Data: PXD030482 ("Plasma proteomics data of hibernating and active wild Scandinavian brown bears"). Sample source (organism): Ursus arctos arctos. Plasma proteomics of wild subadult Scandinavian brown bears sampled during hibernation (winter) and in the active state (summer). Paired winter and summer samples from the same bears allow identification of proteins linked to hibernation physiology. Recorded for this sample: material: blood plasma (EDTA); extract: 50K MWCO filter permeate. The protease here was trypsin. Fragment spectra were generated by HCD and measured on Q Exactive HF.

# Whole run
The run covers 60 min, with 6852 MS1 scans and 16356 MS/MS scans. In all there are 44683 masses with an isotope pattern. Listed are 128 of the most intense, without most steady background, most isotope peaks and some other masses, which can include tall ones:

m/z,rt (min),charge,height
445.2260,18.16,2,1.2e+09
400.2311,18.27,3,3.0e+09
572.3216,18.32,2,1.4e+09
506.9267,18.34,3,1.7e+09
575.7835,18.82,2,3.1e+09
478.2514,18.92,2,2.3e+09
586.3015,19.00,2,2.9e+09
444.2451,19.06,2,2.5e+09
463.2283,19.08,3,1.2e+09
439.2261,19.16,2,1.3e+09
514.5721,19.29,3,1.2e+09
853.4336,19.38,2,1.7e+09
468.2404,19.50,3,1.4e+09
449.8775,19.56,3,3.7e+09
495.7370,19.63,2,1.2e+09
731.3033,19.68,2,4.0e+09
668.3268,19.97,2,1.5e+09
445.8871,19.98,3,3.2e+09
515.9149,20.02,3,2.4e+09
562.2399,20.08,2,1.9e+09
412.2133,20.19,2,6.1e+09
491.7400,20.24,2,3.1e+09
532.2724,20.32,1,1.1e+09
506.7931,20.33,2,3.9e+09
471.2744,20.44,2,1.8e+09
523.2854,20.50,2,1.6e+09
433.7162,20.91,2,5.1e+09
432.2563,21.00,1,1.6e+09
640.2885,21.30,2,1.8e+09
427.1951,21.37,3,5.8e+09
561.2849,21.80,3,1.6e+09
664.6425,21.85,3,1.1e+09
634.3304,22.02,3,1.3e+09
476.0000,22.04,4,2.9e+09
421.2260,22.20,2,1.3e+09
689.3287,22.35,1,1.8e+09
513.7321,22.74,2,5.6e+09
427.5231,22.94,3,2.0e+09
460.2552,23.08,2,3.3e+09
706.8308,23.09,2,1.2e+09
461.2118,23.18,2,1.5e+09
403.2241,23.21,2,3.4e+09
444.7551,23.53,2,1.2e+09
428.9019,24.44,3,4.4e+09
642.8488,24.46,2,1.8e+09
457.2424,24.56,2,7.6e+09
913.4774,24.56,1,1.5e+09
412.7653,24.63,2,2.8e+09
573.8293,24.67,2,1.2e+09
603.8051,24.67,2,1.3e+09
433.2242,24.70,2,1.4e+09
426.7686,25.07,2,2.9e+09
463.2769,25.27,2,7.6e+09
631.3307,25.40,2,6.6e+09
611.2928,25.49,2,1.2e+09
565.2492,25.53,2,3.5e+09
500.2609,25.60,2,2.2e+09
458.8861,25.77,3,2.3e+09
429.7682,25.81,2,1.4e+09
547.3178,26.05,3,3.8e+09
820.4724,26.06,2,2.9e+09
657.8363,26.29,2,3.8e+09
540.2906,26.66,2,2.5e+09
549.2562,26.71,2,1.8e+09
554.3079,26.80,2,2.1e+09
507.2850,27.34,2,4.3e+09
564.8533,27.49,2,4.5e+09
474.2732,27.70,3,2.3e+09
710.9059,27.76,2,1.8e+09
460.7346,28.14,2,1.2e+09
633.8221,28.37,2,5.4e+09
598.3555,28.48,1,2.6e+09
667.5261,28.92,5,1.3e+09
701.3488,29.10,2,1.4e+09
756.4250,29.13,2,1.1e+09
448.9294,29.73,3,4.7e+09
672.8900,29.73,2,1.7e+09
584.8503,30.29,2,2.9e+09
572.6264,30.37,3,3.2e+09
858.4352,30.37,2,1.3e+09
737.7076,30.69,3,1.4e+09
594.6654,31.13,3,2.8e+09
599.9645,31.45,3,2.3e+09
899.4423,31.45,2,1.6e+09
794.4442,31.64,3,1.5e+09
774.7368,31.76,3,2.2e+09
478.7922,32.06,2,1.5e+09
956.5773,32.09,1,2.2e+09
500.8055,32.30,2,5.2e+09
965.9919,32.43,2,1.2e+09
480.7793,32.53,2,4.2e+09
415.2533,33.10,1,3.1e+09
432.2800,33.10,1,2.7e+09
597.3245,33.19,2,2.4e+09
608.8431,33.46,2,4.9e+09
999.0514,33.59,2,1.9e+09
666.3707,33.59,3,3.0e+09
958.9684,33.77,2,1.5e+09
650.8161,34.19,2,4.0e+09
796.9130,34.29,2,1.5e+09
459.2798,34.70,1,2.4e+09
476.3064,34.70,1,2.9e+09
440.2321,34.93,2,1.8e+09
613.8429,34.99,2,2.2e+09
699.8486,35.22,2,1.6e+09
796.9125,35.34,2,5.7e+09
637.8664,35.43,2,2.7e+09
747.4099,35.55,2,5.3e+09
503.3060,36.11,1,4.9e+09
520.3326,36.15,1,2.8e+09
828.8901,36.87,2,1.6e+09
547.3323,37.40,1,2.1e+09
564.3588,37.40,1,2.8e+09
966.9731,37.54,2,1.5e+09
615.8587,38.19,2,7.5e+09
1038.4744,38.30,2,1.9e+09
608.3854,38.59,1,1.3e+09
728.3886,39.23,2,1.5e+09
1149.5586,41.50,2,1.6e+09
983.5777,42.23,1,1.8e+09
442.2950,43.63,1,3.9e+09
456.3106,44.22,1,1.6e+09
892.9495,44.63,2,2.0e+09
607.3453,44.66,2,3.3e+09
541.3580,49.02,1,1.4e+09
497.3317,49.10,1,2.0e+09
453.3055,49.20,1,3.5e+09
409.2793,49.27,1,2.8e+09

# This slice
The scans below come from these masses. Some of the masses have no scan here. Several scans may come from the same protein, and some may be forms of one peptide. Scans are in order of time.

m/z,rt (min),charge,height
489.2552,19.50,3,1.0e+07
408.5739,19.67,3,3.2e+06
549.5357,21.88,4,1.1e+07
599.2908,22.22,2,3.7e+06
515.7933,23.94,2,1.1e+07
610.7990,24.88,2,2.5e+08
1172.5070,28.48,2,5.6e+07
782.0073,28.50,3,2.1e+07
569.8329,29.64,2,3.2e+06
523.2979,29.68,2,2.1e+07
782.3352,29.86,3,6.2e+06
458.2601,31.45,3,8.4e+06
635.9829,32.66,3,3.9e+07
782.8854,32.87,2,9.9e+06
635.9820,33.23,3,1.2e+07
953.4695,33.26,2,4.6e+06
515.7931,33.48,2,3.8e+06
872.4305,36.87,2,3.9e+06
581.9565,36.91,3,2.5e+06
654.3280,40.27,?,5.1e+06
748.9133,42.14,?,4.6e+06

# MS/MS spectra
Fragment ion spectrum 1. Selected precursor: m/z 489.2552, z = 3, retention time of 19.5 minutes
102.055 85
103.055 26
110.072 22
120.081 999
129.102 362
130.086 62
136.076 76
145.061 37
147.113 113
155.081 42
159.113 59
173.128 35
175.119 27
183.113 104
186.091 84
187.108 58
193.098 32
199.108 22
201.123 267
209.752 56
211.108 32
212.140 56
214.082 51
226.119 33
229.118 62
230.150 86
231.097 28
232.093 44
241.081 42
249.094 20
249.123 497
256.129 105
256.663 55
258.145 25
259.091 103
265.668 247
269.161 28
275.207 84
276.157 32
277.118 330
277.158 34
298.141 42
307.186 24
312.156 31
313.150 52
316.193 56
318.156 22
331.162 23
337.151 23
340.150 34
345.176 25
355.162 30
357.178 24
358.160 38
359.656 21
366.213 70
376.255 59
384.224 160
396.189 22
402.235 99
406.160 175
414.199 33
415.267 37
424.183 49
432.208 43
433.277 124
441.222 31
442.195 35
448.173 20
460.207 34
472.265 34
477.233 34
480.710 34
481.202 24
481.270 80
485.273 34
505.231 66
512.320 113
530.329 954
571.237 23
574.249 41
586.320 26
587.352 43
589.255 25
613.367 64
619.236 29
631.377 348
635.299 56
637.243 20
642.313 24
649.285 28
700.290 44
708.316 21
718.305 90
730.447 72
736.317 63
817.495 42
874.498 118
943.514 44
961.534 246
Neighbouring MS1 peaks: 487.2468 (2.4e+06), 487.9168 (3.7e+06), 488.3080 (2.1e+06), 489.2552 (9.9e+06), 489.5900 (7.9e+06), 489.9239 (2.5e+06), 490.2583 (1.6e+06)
Candidate: FEEVSGSVTPGTKK, confident
Source protein: Fibrinogen alpha chain (A0A452RFM8, Ursus americanus)
Fragment ions:
102.055  E immonium
120.081  F immonium
129.102  y1-H2O+
130.086  y1-NH3+
145.061  internal SG
147.113  y1+
155.081  internal PG
159.113  internal VS-CO
173.128  internal VT-CO
183.113  internal VT-H2O
187.108  internal VS
199.108  internal TP
201.123  internal VT
211.108  internal EV-H2O
212.140  internal TK-H2O
214.082  internal SGS-H2O
229.118  internal EV
230.150  internal TK
231.097  internal EE-CO
232.093  internal SGS
241.081  internal EE-H2O
249.123  a2+
256.129  internal TPG
256.663  y5-H2O++
259.091  internal EE
265.668  y5++
275.207  y2+
277.118  b2+
307.186  y6-H2O++
316.193  y6++
331.162  internal VSGS
340.150  internal EEV-H2O
345.176  internal GSVT
357.178  internal TPGT
358.160  internal EEV
376.255  y3+
384.224  internal PGTK
406.160  b3+
415.267  y4-H2O+
433.277  y4+
472.265  y10-H2O++
477.233  a4+
481.270  y10++
505.231  b4+
512.320  y5-H2O+
530.329  y5+
574.249  b5-H2O+
586.320  y12-H2O++
613.367  y6-H2O+
631.377  y6+
649.285  b6+
708.316  a7+
718.305  b7-H2O+
730.447  y7+
736.317  b7+
874.498  y9+
943.514  y10-H2O+
961.534  y10+

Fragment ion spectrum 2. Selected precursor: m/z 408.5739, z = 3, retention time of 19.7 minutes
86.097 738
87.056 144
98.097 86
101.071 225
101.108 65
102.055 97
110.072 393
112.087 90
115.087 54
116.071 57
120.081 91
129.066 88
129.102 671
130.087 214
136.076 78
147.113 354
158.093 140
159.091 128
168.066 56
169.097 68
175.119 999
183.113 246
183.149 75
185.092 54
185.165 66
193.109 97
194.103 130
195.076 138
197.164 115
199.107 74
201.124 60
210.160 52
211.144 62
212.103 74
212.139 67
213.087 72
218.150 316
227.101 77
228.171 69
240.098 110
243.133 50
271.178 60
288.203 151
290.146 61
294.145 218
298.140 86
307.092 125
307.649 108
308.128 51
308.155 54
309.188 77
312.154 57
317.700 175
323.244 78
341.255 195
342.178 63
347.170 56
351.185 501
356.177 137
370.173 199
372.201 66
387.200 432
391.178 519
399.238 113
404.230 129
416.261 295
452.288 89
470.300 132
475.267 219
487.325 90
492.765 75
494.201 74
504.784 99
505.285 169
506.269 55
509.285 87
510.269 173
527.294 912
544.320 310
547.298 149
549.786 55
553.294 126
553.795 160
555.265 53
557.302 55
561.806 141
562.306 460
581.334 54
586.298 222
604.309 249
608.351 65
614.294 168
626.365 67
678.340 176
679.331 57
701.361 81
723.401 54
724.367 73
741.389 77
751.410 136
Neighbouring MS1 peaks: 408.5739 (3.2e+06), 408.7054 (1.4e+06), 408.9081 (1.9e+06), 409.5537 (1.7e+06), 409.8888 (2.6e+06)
Candidate: KVIEQVQ[-17.0265]QIR, likely
Source protein: Fibrinogen alpha chain (A0A452RFM8, Ursus americanus), if the peptide is right
Fragment ions:
86.097  L/I immonium
101.071  Q immonium
101.108  a1+
102.055  E immonium
112.087  R-NH3 immonium
158.093  y1-NH3+
175.119  y1+
210.160  b2-H2O+
211.144  b2-NH3+
228.171  b2+
271.178  y2-NH3+
288.203  y2+
323.244  b3-H2O+
341.255  b3+
399.238  y3-NH3+
416.261  y3+
452.288  b4-H2O+
470.300  b4+
509.285  y4-H2O+
510.269  y4-NH3+
527.294  y4+
581.334  b5-NH3+
626.365  y5+

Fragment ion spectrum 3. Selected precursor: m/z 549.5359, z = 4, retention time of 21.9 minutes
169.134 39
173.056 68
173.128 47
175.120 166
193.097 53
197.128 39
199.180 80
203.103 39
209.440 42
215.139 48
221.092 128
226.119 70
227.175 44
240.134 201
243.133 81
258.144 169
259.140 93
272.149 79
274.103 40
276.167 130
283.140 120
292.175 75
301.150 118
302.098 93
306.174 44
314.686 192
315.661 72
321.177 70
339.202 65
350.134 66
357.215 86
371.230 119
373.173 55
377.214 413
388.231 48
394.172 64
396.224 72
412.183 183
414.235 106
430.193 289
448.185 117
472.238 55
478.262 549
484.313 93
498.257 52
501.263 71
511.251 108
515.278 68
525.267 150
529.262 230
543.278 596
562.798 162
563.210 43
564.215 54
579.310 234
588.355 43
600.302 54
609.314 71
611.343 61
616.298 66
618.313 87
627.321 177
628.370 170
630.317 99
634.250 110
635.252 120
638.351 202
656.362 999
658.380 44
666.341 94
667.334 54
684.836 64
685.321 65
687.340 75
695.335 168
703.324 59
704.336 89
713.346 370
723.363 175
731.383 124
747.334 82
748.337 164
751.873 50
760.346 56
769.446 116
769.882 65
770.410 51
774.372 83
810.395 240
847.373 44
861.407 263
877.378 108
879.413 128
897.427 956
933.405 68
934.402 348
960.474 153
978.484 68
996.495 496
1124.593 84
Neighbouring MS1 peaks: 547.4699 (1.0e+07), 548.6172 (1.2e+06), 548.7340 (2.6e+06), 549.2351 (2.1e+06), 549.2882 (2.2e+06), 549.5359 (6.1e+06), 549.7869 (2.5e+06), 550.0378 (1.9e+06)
Candidate: GDKELLIGN[+0.9840]EKVSSGSTTTTR at M+1, probable
Source protein: Fibrinogen alpha chain (A0A452RFM8, Ursus americanus)
Fragment ions:
173.056  b2+
175.120  y1+
199.180  internal LL-CO
203.103  internal TT
215.139  internal EL-CO
227.175  internal LL
240.134  internal KE-H2O
243.133  internal EL
258.144  internal KE
259.140  y2-NH3+
276.167  y2+
283.140  b3-H2O+
301.150  b3+
302.098  internal GN[+0.9840]E
339.202  internal EKV-H2O
357.215  internal EKV
371.230  internal KEL
373.173  internal DKE
377.214  y3+
412.183  b4-H2O+
430.193  b4+
472.238  internal N[+0.9840]EKV
478.262  y4+
484.313  internal KELL
525.267  b5-H2O+
543.278  b5+
562.798  y11++
579.310  y5+
618.313  y12-H2O++
627.321  y12++
628.370  a6+
638.351  b6-H2O+
656.362  b6+
666.341  y6+
684.836  y13++
704.336  y14-H2O++
713.346  y14++
723.363  y7+
769.446  b7+
769.882  y15++
810.395  y8+
879.413  y9-H2O+
897.427  y9+
978.484  y10-H2O+
996.495  y10+
1124.593  y11+

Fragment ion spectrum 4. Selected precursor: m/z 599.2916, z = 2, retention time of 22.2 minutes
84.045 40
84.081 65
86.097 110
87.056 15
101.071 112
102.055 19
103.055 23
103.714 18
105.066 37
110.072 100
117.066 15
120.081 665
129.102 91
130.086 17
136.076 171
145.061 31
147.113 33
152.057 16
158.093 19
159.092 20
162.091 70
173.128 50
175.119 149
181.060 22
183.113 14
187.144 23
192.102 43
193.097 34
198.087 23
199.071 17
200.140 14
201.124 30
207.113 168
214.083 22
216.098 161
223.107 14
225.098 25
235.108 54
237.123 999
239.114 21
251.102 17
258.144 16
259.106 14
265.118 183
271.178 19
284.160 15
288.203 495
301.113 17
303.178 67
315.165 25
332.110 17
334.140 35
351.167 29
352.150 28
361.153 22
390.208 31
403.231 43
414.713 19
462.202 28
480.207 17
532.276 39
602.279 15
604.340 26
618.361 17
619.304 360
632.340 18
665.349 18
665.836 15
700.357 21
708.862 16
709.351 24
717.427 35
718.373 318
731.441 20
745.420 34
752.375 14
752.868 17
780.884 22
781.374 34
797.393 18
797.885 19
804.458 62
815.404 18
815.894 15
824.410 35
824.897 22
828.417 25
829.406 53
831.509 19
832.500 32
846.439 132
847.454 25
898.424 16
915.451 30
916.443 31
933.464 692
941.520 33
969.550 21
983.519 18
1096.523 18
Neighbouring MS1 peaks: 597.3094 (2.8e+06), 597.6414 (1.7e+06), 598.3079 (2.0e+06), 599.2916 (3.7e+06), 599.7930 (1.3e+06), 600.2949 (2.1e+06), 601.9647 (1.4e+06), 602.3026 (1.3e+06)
Candidate: TYSQVSEDLR, confident
Source protein: Fibrinogen alpha chain (A0A452RFM8, Ursus americanus)
Fragment ions:
84.045  E-H2O immonium
86.097  L/I immonium
101.071  Q immonium
102.055  E immonium
136.076  Y immonium
158.093  y1-NH3+
175.119  y1+
198.087  internal SQ-H2O
216.098  internal SQ
223.107  internal YS-CO
237.123  a2+
251.102  internal YS
265.118  b2+
271.178  y2-NH3+
288.203  y2+
315.165  internal SQV
332.110  internal SED
334.140  b3-H2O+
352.150  b3+
403.231  y3+
414.713  y7-H2O++
462.202  b4-H2O+
480.207  b4+
532.276  y4+
602.279  y5-NH3+
619.304  y5+
700.357  y6-H2O+
718.373  y6+
828.417  y7-H2O+
829.406  y7-NH3+
846.439  y7+
915.451  y8-H2O+
916.443  y8-NH3+
933.464  y8+
1096.523  y9+

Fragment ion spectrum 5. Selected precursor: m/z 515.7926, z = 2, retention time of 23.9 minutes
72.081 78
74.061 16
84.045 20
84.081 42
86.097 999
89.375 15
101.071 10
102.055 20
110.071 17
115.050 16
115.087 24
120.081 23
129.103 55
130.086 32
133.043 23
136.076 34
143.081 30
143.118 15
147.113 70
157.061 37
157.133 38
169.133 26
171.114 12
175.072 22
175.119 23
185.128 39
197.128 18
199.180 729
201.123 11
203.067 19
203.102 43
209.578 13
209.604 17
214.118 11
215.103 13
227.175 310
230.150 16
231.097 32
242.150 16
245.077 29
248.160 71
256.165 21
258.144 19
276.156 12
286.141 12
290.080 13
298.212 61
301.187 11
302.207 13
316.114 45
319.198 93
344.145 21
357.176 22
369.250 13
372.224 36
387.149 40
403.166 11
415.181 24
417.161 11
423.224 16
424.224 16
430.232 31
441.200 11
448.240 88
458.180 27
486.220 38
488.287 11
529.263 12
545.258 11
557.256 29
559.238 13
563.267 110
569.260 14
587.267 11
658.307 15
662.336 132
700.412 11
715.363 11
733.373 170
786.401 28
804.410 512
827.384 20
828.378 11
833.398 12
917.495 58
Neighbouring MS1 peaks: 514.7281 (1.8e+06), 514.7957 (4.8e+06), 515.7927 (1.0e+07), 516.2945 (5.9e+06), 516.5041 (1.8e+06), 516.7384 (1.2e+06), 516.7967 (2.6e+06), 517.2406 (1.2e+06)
Candidate: LLAAVDEATK, confident
Source protein: Apolipoprotein A-I (APOA1, A0A452S0P0, Ursus americanus)
Fragment ions:
72.081  V immonium
74.061  T immonium
84.045  E-H2O immonium
84.081  K-NH3 immonium
86.097  L/I immonium
102.055  E immonium
115.087  internal AA-CO
129.103  y1-H2O+
130.086  y1-NH3+
143.081  internal AA
143.118  internal AV-CO
147.113  y1+
157.133  internal LA-CO
171.114  internal AV
185.128  internal LA
199.180  a2+
215.103  internal VD
227.175  b2+
230.150  y2-H2O+
242.150  internal AAV
245.077  internal DE
248.160  y2+
256.165  internal LAA
286.141  internal AVD
298.212  b3+
301.187  y3-H2O+
316.114  internal DEA
319.198  y3+
344.145  internal VDE
357.176  internal AAVD
369.250  b4+
415.181  internal AVDE
417.161  internal DEAT
430.232  y4-H2O+
448.240  y4+
545.258  y5-H2O+
563.267  y5+
662.336  y6+
715.363  y7-H2O+
733.373  y7+
786.401  y8-H2O+
804.410  y8+
917.495  y9+

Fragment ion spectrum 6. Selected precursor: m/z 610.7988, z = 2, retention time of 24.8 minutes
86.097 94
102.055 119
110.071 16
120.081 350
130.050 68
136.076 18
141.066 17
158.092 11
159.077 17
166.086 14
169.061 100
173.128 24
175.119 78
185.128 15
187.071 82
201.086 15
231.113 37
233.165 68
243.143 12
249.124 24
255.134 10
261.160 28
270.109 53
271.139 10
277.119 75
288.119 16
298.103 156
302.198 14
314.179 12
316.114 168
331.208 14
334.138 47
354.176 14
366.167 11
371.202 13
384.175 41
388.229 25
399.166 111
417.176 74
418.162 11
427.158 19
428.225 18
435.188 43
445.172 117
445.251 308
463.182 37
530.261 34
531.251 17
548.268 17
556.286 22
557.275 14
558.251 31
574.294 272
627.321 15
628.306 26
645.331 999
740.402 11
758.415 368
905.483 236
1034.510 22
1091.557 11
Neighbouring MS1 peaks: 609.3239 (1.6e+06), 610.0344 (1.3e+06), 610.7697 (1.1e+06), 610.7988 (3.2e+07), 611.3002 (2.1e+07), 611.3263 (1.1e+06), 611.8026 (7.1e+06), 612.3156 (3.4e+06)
Candidate: EGEFIAEGGGVR, confident
Source protein: Fibrinogen alpha chain (A0A452RFM8, Ursus americanus)
Fragment ions:
86.097  L/I immonium
102.055  a1+
120.081  F immonium
158.092  y1-NH3+
159.077  a2+
169.061  b2-H2O+
175.119  y1+
185.128  internal IA
187.071  b2+
201.086  internal AE
233.165  internal FI-CO
249.124  internal EF-CO
261.160  internal FI
271.139  internal GGGV
277.119  internal EF
288.119  a3+
298.103  b3-H2O+
314.179  y3-NH3+
316.114  b3+
331.208  y3+
334.138  internal GEF
371.202  y4-NH3+
388.229  y4+
428.225  y5-NH3+
435.188  a4+
445.172  b4-H2O+
445.251  y5+
463.182  b4+
556.286  y6-H2O+
558.251  b5-H2O+
574.294  y6+
627.321  y7-H2O+
628.306  y7-NH3+
645.331  y7+
740.402  y8-H2O+
758.415  y8+
905.483  y9+
1091.557  y11+

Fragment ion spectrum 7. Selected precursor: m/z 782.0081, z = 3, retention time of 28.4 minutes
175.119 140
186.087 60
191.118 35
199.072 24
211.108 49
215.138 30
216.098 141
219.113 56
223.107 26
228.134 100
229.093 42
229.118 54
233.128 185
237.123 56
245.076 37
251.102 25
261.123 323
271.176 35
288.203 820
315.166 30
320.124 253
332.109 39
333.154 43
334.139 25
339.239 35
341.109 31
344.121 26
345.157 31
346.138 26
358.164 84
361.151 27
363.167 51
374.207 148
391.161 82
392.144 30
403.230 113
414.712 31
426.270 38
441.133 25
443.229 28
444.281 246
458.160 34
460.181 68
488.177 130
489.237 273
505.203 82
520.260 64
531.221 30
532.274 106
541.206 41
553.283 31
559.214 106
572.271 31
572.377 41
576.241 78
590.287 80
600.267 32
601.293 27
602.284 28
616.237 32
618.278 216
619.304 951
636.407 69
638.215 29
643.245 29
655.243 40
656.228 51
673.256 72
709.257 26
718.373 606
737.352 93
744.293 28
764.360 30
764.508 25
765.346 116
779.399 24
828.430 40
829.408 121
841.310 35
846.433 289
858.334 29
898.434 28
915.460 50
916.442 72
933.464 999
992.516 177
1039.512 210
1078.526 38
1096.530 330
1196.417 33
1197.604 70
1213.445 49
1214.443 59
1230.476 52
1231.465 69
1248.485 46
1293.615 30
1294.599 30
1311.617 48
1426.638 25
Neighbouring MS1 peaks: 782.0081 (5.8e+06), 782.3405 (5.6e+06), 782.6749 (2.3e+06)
Relative to scan 4, the neutral mass is about 1146.43 Da heavier. Shared peaks include that scan's y2+, y3+, y4+, y5+, y6+, y7+, y8+ and y9+.
Candidate: GDFANANNNDNTYSQVSEDLR, confident
Source protein: Fibrinogen alpha chain (A0A452RFM8, Ursus americanus)
Fragment ions:
175.119  y1+
186.087  internal AN
191.118  internal FA-CO
216.098  internal NT
219.113  internal FA
223.107  internal YS-CO
228.134  internal QV
229.093  internal NN
229.118  internal DL
245.076  internal ED
251.102  internal YS
271.176  y2-NH3+
288.203  y2+
315.166  internal SQV
320.124  b3+
332.109  internal SED
333.154  internal FAN
334.139  internal DFA
344.121  internal NND
363.167  a4+
391.161  b4+
403.230  y3+
414.712  y7-H2O++
458.160  internal NNND
488.177  b5-NH3+
505.203  b5+
532.274  y4+
559.214  b6-NH3+
576.241  b6+
590.287  y10-H2O++
601.293  y5-H2O+
602.284  y5-NH3+
619.304  y5+
673.256  b7-NH3+
718.373  y6+
829.408  y7-NH3+
846.433  y7+
915.460  y8-H2O+
916.442  y8-NH3+
933.464  y8+
1096.530  y9+
1230.476  b12-H2O+
1231.465  b12-NH3+
1248.485  b12+
1293.615  y11-H2O+
1294.599  y11-NH3+
1311.617  y11+
1426.638  y12+

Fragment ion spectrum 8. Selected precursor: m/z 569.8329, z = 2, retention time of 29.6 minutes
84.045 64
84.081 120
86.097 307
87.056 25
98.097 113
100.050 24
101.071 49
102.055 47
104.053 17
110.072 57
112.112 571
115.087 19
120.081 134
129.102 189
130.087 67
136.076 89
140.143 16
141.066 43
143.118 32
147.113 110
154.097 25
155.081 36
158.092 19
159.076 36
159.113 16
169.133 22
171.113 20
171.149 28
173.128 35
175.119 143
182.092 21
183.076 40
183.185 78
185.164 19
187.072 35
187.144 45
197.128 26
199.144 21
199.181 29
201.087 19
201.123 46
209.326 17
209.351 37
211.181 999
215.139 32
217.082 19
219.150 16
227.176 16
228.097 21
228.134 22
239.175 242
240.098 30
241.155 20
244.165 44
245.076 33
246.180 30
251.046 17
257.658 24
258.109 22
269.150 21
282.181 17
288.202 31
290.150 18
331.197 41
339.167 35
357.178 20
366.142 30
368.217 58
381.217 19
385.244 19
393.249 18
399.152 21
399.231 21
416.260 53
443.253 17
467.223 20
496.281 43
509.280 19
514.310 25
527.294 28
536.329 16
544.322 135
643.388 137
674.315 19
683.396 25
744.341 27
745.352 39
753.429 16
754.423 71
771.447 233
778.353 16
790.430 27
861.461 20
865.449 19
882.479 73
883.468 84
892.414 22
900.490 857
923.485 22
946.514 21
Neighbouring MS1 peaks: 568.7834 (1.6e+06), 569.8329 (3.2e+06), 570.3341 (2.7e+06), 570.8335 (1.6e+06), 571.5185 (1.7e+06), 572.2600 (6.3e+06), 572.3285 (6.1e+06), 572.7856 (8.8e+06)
Candidate: [+26.0157]-VIEQVQQIR, probable
Source protein: Fibrinogen alpha chain (A0A452RFM8, Ursus americanus)
Fragment ions:
84.045  E-H2O immonium
86.097  L/I immonium
98.097  a1+
101.071  Q immonium
102.055  E immonium
158.092  y1-NH3+
175.119  y1+
211.181  a2+
228.134  internal QV
239.175  b2+
240.098  internal EQ-H2O
258.109  internal EQ
288.202  y2+
339.167  internal EQV-H2O
357.178  internal EQV
368.217  b3+
399.231  y3-NH3+
416.260  y3+
496.281  b4+
527.294  y4-NH3+
544.322  y4+
643.388  y5+
754.423  y6-NH3+
771.447  y6+
882.479  y7-H2O+
883.468  y7-NH3+
900.490  y7+

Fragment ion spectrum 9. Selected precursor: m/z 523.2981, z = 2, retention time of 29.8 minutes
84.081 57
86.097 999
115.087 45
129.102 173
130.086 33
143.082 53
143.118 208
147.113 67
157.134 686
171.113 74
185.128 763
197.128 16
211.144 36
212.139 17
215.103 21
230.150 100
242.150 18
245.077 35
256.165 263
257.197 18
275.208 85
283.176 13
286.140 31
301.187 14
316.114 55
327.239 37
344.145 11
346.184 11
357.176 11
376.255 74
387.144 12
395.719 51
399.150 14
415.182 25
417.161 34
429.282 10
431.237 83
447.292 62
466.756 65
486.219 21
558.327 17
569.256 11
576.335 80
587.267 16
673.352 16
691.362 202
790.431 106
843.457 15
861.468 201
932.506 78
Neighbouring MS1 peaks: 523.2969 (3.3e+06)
Candidate: LAAVDEATKK, confident
Source protein: Apolipoprotein A-I (APOA1, A0A452S0P0, Ursus americanus)
Fragment ions:
84.081  K-NH3 immonium
86.097  L/I immonium
115.087  internal AA-CO
129.102  y1-H2O+
130.086  y1-NH3+
143.082  internal AA
143.118  internal AV-CO
147.113  y1+
157.134  a2+
171.113  internal AV
185.128  b2+
212.139  internal TK-H2O
215.103  internal VD
230.150  internal TK
242.150  internal AAV
245.077  internal DE
256.165  b3+
257.197  y2-H2O+
275.208  y2+
283.176  internal ATK-H2O
286.140  internal AVD
301.187  internal ATK
316.114  internal DEA
344.145  internal VDE
346.184  y6++
357.176  internal AAVD
376.255  y3+
395.719  y7++
415.182  internal AVDE
417.161  internal DEAT
429.282  y4-H2O+
431.237  y8++
447.292  y4+
466.756  y9++
558.327  y5-H2O+
576.335  y5+
673.352  y6-H2O+
691.362  y6+
790.431  y7+
843.457  y8-H2O+
861.468  y8+
932.506  y9+

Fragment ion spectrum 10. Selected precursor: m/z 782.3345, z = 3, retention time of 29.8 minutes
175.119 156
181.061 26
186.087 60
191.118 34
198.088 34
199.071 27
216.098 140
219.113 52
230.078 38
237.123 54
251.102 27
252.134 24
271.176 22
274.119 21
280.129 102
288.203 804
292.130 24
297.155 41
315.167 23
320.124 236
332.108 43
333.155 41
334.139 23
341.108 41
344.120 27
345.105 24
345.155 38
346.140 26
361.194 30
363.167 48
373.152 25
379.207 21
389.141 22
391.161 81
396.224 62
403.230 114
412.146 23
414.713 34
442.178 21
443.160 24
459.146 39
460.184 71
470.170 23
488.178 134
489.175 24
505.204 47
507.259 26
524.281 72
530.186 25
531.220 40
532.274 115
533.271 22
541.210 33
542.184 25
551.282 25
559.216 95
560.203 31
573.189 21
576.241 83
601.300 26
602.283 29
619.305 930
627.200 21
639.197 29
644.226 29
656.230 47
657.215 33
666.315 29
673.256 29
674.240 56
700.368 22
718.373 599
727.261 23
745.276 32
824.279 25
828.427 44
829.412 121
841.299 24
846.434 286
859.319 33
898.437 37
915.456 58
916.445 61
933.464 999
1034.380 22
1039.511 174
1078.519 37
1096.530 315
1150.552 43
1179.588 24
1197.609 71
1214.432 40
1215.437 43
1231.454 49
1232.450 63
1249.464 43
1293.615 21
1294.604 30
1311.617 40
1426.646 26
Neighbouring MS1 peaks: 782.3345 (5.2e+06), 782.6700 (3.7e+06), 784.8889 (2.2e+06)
Compared with scan 7, the neutral mass is about 0.98 Da heavier. Shared peaks include that scan's y4+, y5+, y6+, y7+, y8+, y9+, y11+ and y12+. Moved by the same mass: scan 7's b12+ to 1249.464.
Candidate: GDFANAN[+0.9840]NNDNTYSQVSEDLR, likely; else GDFANANN[+0.9840]NDNTYSQVSEDLR, unlikely; else GDFANANNN[+0.9840]DNTYSQVSEDLR, unlikely
Positional isomers that this scan does not fully resolve.
Source protein: Fibrinogen alpha chain (A0A452RFM8, Ursus americanus)
Fragment ions (best match):
175.119  y1+
186.087  internal AN
191.118  internal FA-CO
198.088  internal NT-H2O
216.098  internal NT
219.113  internal FA
230.078  internal N[+0.9840]N
251.102  internal YS
271.176  y2-NH3+
288.203  y2+
292.130  a3+
297.155  internal SQV-H2O
315.167  internal SQV
320.124  b3+
332.108  internal SED
333.155  internal FAN
334.139  internal DFA
344.120  internal N[+0.9840]NN
363.167  a4+
373.152  b4-H2O+
391.161  b4+
403.230  y3+
414.713  y7-H2O++
459.146  internal N[+0.9840]NND
488.178  b5-NH3+
505.204  b5+
532.274  y4+
559.216  b6-NH3+
576.241  b6+
601.300  y5-H2O+
602.283  y5-NH3+
619.305  y5+
673.256  b7-H2O+
674.240  b7-NH3+
700.368  y6-H2O+
718.373  y6+
828.427  y7-H2O+
829.412  y7-NH3+
846.434  y7+
915.456  y8-H2O+
916.445  y8-NH3+
933.464  y8+
1034.380  b10+
1078.519  y9-H2O+
1096.530  y9+
1231.454  b12-H2O+
1232.450  b12-NH3+
1249.464  b12+
1293.615  y11-H2O+
1311.617  y11+
1426.646  y12+

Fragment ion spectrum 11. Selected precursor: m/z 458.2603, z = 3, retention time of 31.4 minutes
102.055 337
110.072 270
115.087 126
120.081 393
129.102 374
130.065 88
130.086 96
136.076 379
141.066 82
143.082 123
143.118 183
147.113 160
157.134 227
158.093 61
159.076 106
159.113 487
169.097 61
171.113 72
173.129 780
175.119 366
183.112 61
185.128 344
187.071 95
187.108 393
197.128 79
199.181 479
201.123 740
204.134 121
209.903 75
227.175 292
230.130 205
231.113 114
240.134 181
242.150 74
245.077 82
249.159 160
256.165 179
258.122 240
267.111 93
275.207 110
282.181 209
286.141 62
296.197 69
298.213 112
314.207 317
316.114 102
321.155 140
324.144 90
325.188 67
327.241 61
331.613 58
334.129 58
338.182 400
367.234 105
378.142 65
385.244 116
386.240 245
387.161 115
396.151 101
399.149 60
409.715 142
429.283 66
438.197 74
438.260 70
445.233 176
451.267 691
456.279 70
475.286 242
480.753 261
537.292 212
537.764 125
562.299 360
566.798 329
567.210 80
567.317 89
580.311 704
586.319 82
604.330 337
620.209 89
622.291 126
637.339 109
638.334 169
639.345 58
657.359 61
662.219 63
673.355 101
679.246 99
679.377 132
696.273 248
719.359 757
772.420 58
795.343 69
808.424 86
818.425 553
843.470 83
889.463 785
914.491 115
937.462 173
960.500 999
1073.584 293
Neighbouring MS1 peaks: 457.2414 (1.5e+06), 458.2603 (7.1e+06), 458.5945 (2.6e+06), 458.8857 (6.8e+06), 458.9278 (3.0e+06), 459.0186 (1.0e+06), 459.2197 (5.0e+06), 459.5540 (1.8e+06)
Candidate: VSLLAAVDEAT[+27.9949]KK, probable
Source protein: Apolipoprotein A-I (APOA1, A0A452S0P0, Ursus americanus)
Fragment ions:
102.055  E immonium
129.102  y1-H2O+
130.086  y1-NH3+
147.113  y1+
159.113  a2+
169.097  b2-H2O+
187.108  b2+
242.150  internal AAV
256.165  internal LAA
275.207  y2+
282.181  b3-H2O+
286.141  internal AVD
296.197  internal SLL-H2O
298.213  internal LLA
314.207  internal SLL
316.114  internal DEA
385.244  internal SLLA
386.240  y3-H2O+
409.715  y7++
445.233  y8++
475.286  y4+
480.753  y9++
537.292  y10++
586.319  y5-H2O+
604.330  y5+
719.359  y6+
818.425  y7+
889.463  y8+
960.500  y9+
1073.584  y10+

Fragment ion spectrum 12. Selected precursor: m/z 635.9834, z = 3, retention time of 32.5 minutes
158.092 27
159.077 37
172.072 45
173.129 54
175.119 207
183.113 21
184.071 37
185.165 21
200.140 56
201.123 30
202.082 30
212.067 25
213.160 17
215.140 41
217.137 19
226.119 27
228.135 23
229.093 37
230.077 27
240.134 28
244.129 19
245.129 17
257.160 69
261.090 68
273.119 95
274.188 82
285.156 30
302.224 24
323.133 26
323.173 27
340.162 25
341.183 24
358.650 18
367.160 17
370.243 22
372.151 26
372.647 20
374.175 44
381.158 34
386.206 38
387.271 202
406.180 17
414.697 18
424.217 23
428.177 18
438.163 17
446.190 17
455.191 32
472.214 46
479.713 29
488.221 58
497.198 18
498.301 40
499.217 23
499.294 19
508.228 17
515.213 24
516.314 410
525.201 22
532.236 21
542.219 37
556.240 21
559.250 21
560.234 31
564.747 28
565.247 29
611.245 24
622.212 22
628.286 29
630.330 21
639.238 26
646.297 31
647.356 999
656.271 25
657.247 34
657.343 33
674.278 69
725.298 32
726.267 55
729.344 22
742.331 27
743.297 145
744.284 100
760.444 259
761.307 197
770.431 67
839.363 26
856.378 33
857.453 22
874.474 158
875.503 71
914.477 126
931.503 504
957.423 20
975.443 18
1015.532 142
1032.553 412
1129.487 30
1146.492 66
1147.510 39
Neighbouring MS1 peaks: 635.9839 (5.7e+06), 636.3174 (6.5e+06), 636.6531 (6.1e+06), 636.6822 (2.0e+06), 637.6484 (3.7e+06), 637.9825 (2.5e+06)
Candidate: NNKDSN[+0.9840]SLTGNIMEIVR, likely; else N[+0.9840]NKDSNSLTGNIMEIVR, unlikely
Positional isomers that this scan does not fully resolve.
Source protein: Fibrinogen alpha chain (A0A452RFM8, Ursus americanus)
Fragment ions (best match):
158.092  y1-NH3+
159.077  internal TG
172.072  internal GN
173.129  internal SL-CO
175.119  y1+
183.113  internal SL-H2O
185.165  internal IV-CO
200.140  internal NI-CO
201.123  internal SL
212.067  b2-NH3+
213.160  internal IV
215.140  internal LT
228.135  internal NI
229.093  b2+
244.129  internal KD
257.160  y2-NH3+
261.090  internal ME
273.119  internal TGN
274.188  y2+
285.156  internal GNI
340.162  b3-NH3+
370.243  y3-NH3+
372.151  b7-H2O++
372.647  b7-NH3++
374.175  internal IME
381.158  b7++
386.206  internal LTGN
387.271  y3+
446.190  internal KDSN[+0.9840]
455.191  b4-NH3+
472.214  b4+
479.713  b9-NH3++
488.221  b9++
498.301  y4-H2O+
499.294  y4-NH3+
508.228  b10-NH3++
516.314  y4+
542.219  b5-NH3+
559.250  b5+
564.747  b11-H2O++
565.247  b11-NH3++
630.330  y5-NH3+
647.356  y5+
656.271  b6-H2O+
657.247  b6-NH3+
674.278  b6+
743.297  b7-H2O+
744.284  b7-NH3+
760.444  y6+
761.307  b7+
856.378  b8-H2O+
857.453  y7-NH3+
874.474  y7+
914.477  y8-NH3+
931.503  y8+
957.423  b9-H2O+
975.443  b9+
1015.532  y9-NH3+
1032.553  y9+
1129.487  b11-NH3+
1146.492  b11+

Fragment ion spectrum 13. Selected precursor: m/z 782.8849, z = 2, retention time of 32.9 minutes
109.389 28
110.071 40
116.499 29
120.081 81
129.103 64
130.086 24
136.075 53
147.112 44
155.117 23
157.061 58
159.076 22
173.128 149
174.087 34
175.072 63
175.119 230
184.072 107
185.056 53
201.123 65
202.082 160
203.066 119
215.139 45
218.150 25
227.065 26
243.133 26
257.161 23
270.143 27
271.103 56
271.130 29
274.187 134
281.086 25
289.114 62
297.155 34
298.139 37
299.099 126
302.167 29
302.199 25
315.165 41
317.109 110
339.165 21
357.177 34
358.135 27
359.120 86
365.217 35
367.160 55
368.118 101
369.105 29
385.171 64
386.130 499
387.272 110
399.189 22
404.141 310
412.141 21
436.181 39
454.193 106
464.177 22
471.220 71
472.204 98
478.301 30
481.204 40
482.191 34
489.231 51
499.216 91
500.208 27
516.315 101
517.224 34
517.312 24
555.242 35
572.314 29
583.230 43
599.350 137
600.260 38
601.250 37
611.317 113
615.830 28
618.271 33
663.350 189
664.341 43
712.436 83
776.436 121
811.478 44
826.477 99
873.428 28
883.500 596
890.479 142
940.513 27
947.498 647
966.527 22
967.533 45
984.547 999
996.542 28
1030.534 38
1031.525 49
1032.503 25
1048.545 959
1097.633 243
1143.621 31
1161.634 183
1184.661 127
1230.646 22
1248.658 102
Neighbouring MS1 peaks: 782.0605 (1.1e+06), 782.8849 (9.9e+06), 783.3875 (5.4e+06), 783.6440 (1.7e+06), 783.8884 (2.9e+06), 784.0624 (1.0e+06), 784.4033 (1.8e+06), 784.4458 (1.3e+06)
Candidate: DSNSLTGNIM[+15.9949]EIVR, confident
Source protein: Fibrinogen alpha chain (A0A452RFM8, Ursus americanus)
Fragment ions:
159.076  internal TG
173.128  internal SL-CO
174.087  internal SN-CO
175.072  a2+
175.119  y1+
184.072  internal SN-H2O
185.056  b2-H2O+
201.123  internal SL
202.082  internal SN
203.066  b2+
215.139  internal LT
243.133  internal EI
257.161  y2-NH3+
274.187  y2+
289.114  a3+
297.155  internal NSL-H2O
299.099  b3-H2O+
315.165  internal NSL
317.109  b3+
386.130  b4-H2O+
387.272  y3+
404.141  b4+
489.231  a5+
499.216  b5-H2O+
516.315  y4+
517.224  b5+
572.314  y10-H2O++
599.350  y5-CH4SO+
600.260  b6-H2O+
601.250  b6-NH3+
615.830  y11-H2O++
618.271  b6+
663.350  y5+
712.436  y6-CH4SO+
776.436  y6+
826.477  y7-CH4SO+
883.500  y8-CH4SO+
890.479  y7+
947.498  y8+
984.547  y9-CH4SO+
1030.534  y9-H2O+
1031.525  y9-NH3+
1048.545  y9+
1097.633  y10-CH4SO+
1143.621  y10-H2O+
1161.634  y10+
1184.661  y11-CH4SO+
1230.646  y11-H2O+
1248.658  y11+

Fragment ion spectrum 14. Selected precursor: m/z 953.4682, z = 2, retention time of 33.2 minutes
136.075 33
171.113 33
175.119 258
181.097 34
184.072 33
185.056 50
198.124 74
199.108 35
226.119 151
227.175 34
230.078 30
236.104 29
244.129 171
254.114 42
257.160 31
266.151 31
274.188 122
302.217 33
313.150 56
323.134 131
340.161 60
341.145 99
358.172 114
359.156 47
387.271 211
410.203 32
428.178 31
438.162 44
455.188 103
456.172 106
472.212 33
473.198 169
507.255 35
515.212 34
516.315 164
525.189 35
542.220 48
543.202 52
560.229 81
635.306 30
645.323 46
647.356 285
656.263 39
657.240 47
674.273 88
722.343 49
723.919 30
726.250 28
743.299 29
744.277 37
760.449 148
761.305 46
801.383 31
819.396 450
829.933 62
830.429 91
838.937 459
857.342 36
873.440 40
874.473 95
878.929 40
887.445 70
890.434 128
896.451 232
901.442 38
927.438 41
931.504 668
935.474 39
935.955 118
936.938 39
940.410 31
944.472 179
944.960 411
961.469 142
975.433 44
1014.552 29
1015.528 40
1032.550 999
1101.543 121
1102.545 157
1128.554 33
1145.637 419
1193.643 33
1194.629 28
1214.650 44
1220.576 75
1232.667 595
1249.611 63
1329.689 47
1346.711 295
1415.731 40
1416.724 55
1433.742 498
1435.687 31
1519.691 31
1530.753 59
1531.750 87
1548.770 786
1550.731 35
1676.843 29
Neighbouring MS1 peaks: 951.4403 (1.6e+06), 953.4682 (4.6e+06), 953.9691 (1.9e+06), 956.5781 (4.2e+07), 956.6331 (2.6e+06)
Against scan 13, this peptide measures about 341.17 Da heavier. Shared peaks include scan 13's y1+, y2+, y3+ and y4+.
Candidate: NN[+0.9840]KDSNSLTGNIMEIVR, confident
Source protein: Fibrinogen alpha chain (A0A452RFM8, Ursus americanus)
Fragment ions:
175.119  y1+
230.078  b2+
244.129  internal N[+0.9840]K
257.160  y2-NH3+
274.188  y2+
340.161  b3-H2O+
341.145  b3-NH3+
358.172  b3+
359.156  internal N[+0.9840]KD
387.271  y3+
455.188  b4-H2O+
456.172  b4-NH3+
473.198  b4+
516.315  y4+
542.220  b5-H2O+
543.202  b5-NH3+
560.229  b5+
647.356  y5+
656.263  b6-H2O+
674.273  b6+
743.299  b7-H2O+
744.277  b7-NH3+
761.305  b7+
829.933  y15-H2O++
830.429  y15-NH3++
838.937  y15++
887.445  y16-H2O++
896.451  y16++
931.504  y8+
944.472  parent-H2O++
944.960  parent-NH3++
975.433  b9+
1015.528  y9-NH3+
1032.550  y9+
1145.637  y10+
1214.650  y11-H2O+
1232.667  y11+
1329.689  y12-NH3+
1346.711  y12+
1415.731  y13-H2O+
1416.724  y13-NH3+
1433.742  y13+
1530.753  y14-H2O+
1531.750  y14-NH3+
1548.770  y14+

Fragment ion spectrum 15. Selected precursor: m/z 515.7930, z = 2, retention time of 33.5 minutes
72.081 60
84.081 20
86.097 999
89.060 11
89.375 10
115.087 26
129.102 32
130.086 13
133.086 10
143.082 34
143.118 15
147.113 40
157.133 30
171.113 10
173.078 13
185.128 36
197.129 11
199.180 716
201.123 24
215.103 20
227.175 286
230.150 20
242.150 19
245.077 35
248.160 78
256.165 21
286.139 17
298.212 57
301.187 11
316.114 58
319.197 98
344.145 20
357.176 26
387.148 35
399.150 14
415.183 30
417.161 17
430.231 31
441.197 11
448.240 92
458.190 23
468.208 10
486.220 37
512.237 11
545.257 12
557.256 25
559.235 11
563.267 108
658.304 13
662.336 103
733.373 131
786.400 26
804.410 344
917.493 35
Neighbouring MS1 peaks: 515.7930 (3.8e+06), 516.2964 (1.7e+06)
The same precursor as scan 5, but 10 min later. Recurring here: that scan's y2+, y3+, y4+, y5+, y6+, y7+, y8+ and y9+.
Candidate: LLAAVDEATK, confident
Source protein: Apolipoprotein A-I (APOA1, A0A452S0P0, Ursus americanus)
Fragment ions:
72.081  V immonium
84.081  K-NH3 immonium
86.097  L/I immonium
115.087  internal AA-CO
129.102  y1-H2O+
130.086  y1-NH3+
143.082  internal AA
143.118  internal AV-CO
147.113  y1+
157.133  internal LA-CO
171.113  internal AV
185.128  internal LA
199.180  a2+
215.103  internal VD
227.175  b2+
230.150  y2-H2O+
242.150  internal AAV
245.077  internal DE
248.160  y2+
256.165  internal LAA
286.139  internal AVD
298.212  b3+
301.187  y3-H2O+
316.114  internal DEA
319.197  y3+
344.145  internal VDE
357.176  internal AAVD
415.183  internal AVDE
417.161  internal DEAT
430.231  y4-H2O+
448.240  y4+
545.257  y5-H2O+
563.267  y5+
662.336  y6+
733.373  y7+
786.400  y8-H2O+
804.410  y8+
917.493  y9+

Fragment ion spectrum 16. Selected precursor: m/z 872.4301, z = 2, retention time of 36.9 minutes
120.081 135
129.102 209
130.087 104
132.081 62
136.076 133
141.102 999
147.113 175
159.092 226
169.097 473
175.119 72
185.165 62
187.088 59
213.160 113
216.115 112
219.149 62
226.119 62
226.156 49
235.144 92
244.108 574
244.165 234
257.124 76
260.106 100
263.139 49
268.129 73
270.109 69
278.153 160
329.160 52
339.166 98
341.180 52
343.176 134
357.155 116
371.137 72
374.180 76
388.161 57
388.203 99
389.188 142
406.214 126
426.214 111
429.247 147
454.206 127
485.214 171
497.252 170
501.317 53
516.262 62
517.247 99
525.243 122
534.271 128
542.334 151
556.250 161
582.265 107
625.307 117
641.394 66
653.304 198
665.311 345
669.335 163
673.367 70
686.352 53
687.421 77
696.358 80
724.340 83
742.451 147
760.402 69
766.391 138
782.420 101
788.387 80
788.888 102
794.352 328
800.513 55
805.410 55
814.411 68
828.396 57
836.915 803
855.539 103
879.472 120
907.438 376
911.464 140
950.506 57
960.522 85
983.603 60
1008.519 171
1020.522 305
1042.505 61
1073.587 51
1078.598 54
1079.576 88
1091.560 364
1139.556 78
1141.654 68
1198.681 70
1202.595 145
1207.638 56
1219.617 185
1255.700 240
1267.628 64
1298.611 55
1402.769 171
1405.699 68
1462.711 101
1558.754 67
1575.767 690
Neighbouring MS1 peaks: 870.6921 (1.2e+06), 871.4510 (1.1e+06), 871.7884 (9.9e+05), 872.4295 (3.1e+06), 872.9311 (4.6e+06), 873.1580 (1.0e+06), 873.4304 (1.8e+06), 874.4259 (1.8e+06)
Candidate: APP[+15.9949]GWQALLEMQQMK, probable
Source protein: Fibrinogen alpha chain (A0A452RFM8, Ursus americanus)
Fragment ions:
129.102  y1-H2O+
130.087  y1-NH3+
141.102  a2+
147.113  y1+
159.092  W immonium
169.097  b2+
216.115  internal GW-CO
244.108  internal GW
257.124  internal QQ
260.106  internal MQ
268.129  internal PP[+15.9949]G
278.153  y2+
339.166  b4+
357.155  internal P[+15.9949]GW
388.203  y3-H2O+
389.188  y3-NH3+
406.214  y3+
454.206  internal PP[+15.9949]GW
485.214  internal P[+15.9949]GWQ
497.252  a5+
516.262  y4-H2O+
517.247  y4-NH3+
525.243  b5+
534.271  y4+
556.250  internal P[+15.9949]GWQA
582.265  internal PP[+15.9949]GWQ
625.307  a6+
653.304  b6+
665.311  y5+
669.335  internal P[+15.9949]GWQAL
724.340  b7+
788.387  y13++
788.888  y13++ isotope
794.352  y6+
828.396  y14-NH3++
836.915  y14++
907.438  y7+
950.506  b9+
1020.522  y8+
1091.560  y9+
1202.595  y10-NH3+
1219.617  y10+
1405.699  y11+
1462.711  y12+
1575.767  y13+

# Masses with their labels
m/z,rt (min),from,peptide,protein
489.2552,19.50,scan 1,FEEVSGSVTPGTKK,Fibrinogen alpha chain (A0A452RFM8)
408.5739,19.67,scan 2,KVIEQVQ[-17.0265]QIR (uncertain),"Fibrinogen alpha chain (A0A452RFM8), if the peptide is right"
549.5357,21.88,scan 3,GDKELLIGN[+0.9840]EKVSSGSTTTTR at M+1,Fibrinogen alpha chain (A0A452RFM8)
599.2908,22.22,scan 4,TYSQVSEDLR,Fibrinogen alpha chain (A0A452RFM8)
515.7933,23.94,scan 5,LLAAVDEATK,APOA1
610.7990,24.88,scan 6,EGEFIAEGGGVR,Fibrinogen alpha chain (A0A452RFM8)
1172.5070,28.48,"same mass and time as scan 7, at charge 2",GDFANANNNDNTYSQVSEDLR,Fibrinogen alpha chain (A0A452RFM8)
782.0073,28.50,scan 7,GDFANANNNDNTYSQVSEDLR,Fibrinogen alpha chain (A0A452RFM8)
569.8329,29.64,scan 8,[+26.0157]-VIEQVQQIR,Fibrinogen alpha chain (A0A452RFM8)
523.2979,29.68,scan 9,LAAVDEATKK,APOA1
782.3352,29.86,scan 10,GDFANAN[+0.9840]NNDNTYSQVSEDLR (site uncertain),Fibrinogen alpha chain (A0A452RFM8)
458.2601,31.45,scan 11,VSLLAAVDEAT[+27.9949]KK,APOA1
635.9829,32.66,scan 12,NNKDSN[+0.9840]SLTGNIMEIVR (site uncertain),Fibrinogen alpha chain (A0A452RFM8)
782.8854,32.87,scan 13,DSNSLTGNIM[+15.9949]EIVR,Fibrinogen alpha chain (A0A452RFM8)
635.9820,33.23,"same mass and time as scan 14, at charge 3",NN[+0.9840]KDSNSLTGNIMEIVR,Fibrinogen alpha chain (A0A452RFM8)
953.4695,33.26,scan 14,NN[+0.9840]KDSNSLTGNIMEIVR,Fibrinogen alpha chain (A0A452RFM8)
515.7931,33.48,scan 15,LLAAVDEATK,APOA1
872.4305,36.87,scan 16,APP[+15.9949]GWQALLEMQQMK,Fibrinogen alpha chain (A0A452RFM8)
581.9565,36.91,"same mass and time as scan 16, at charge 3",APP[+15.9949]GWQALLEMQQMK,Fibrinogen alpha chain (A0A452RFM8)
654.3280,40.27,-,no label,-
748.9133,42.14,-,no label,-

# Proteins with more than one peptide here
- Scans 1, 3, 4, 6, 7, 8, 10, 12, 13, 14 and 16: 9 peptides of Fibrinogen alpha chain (A0A452RFM8, Ursus americanus). These scans cover residues 24-35, 98-135, 145-153, 244-258, 613-626 and 638-658 of its 1064 residues. Scan 2 may belong here too.
- Scans 5, 9, 11 and 15: 3 peptides of Apolipoprotein A-I (APOA1, A0A452S0P0, Ursus americanus). These scans cover residues 250-262 of its 266 residues.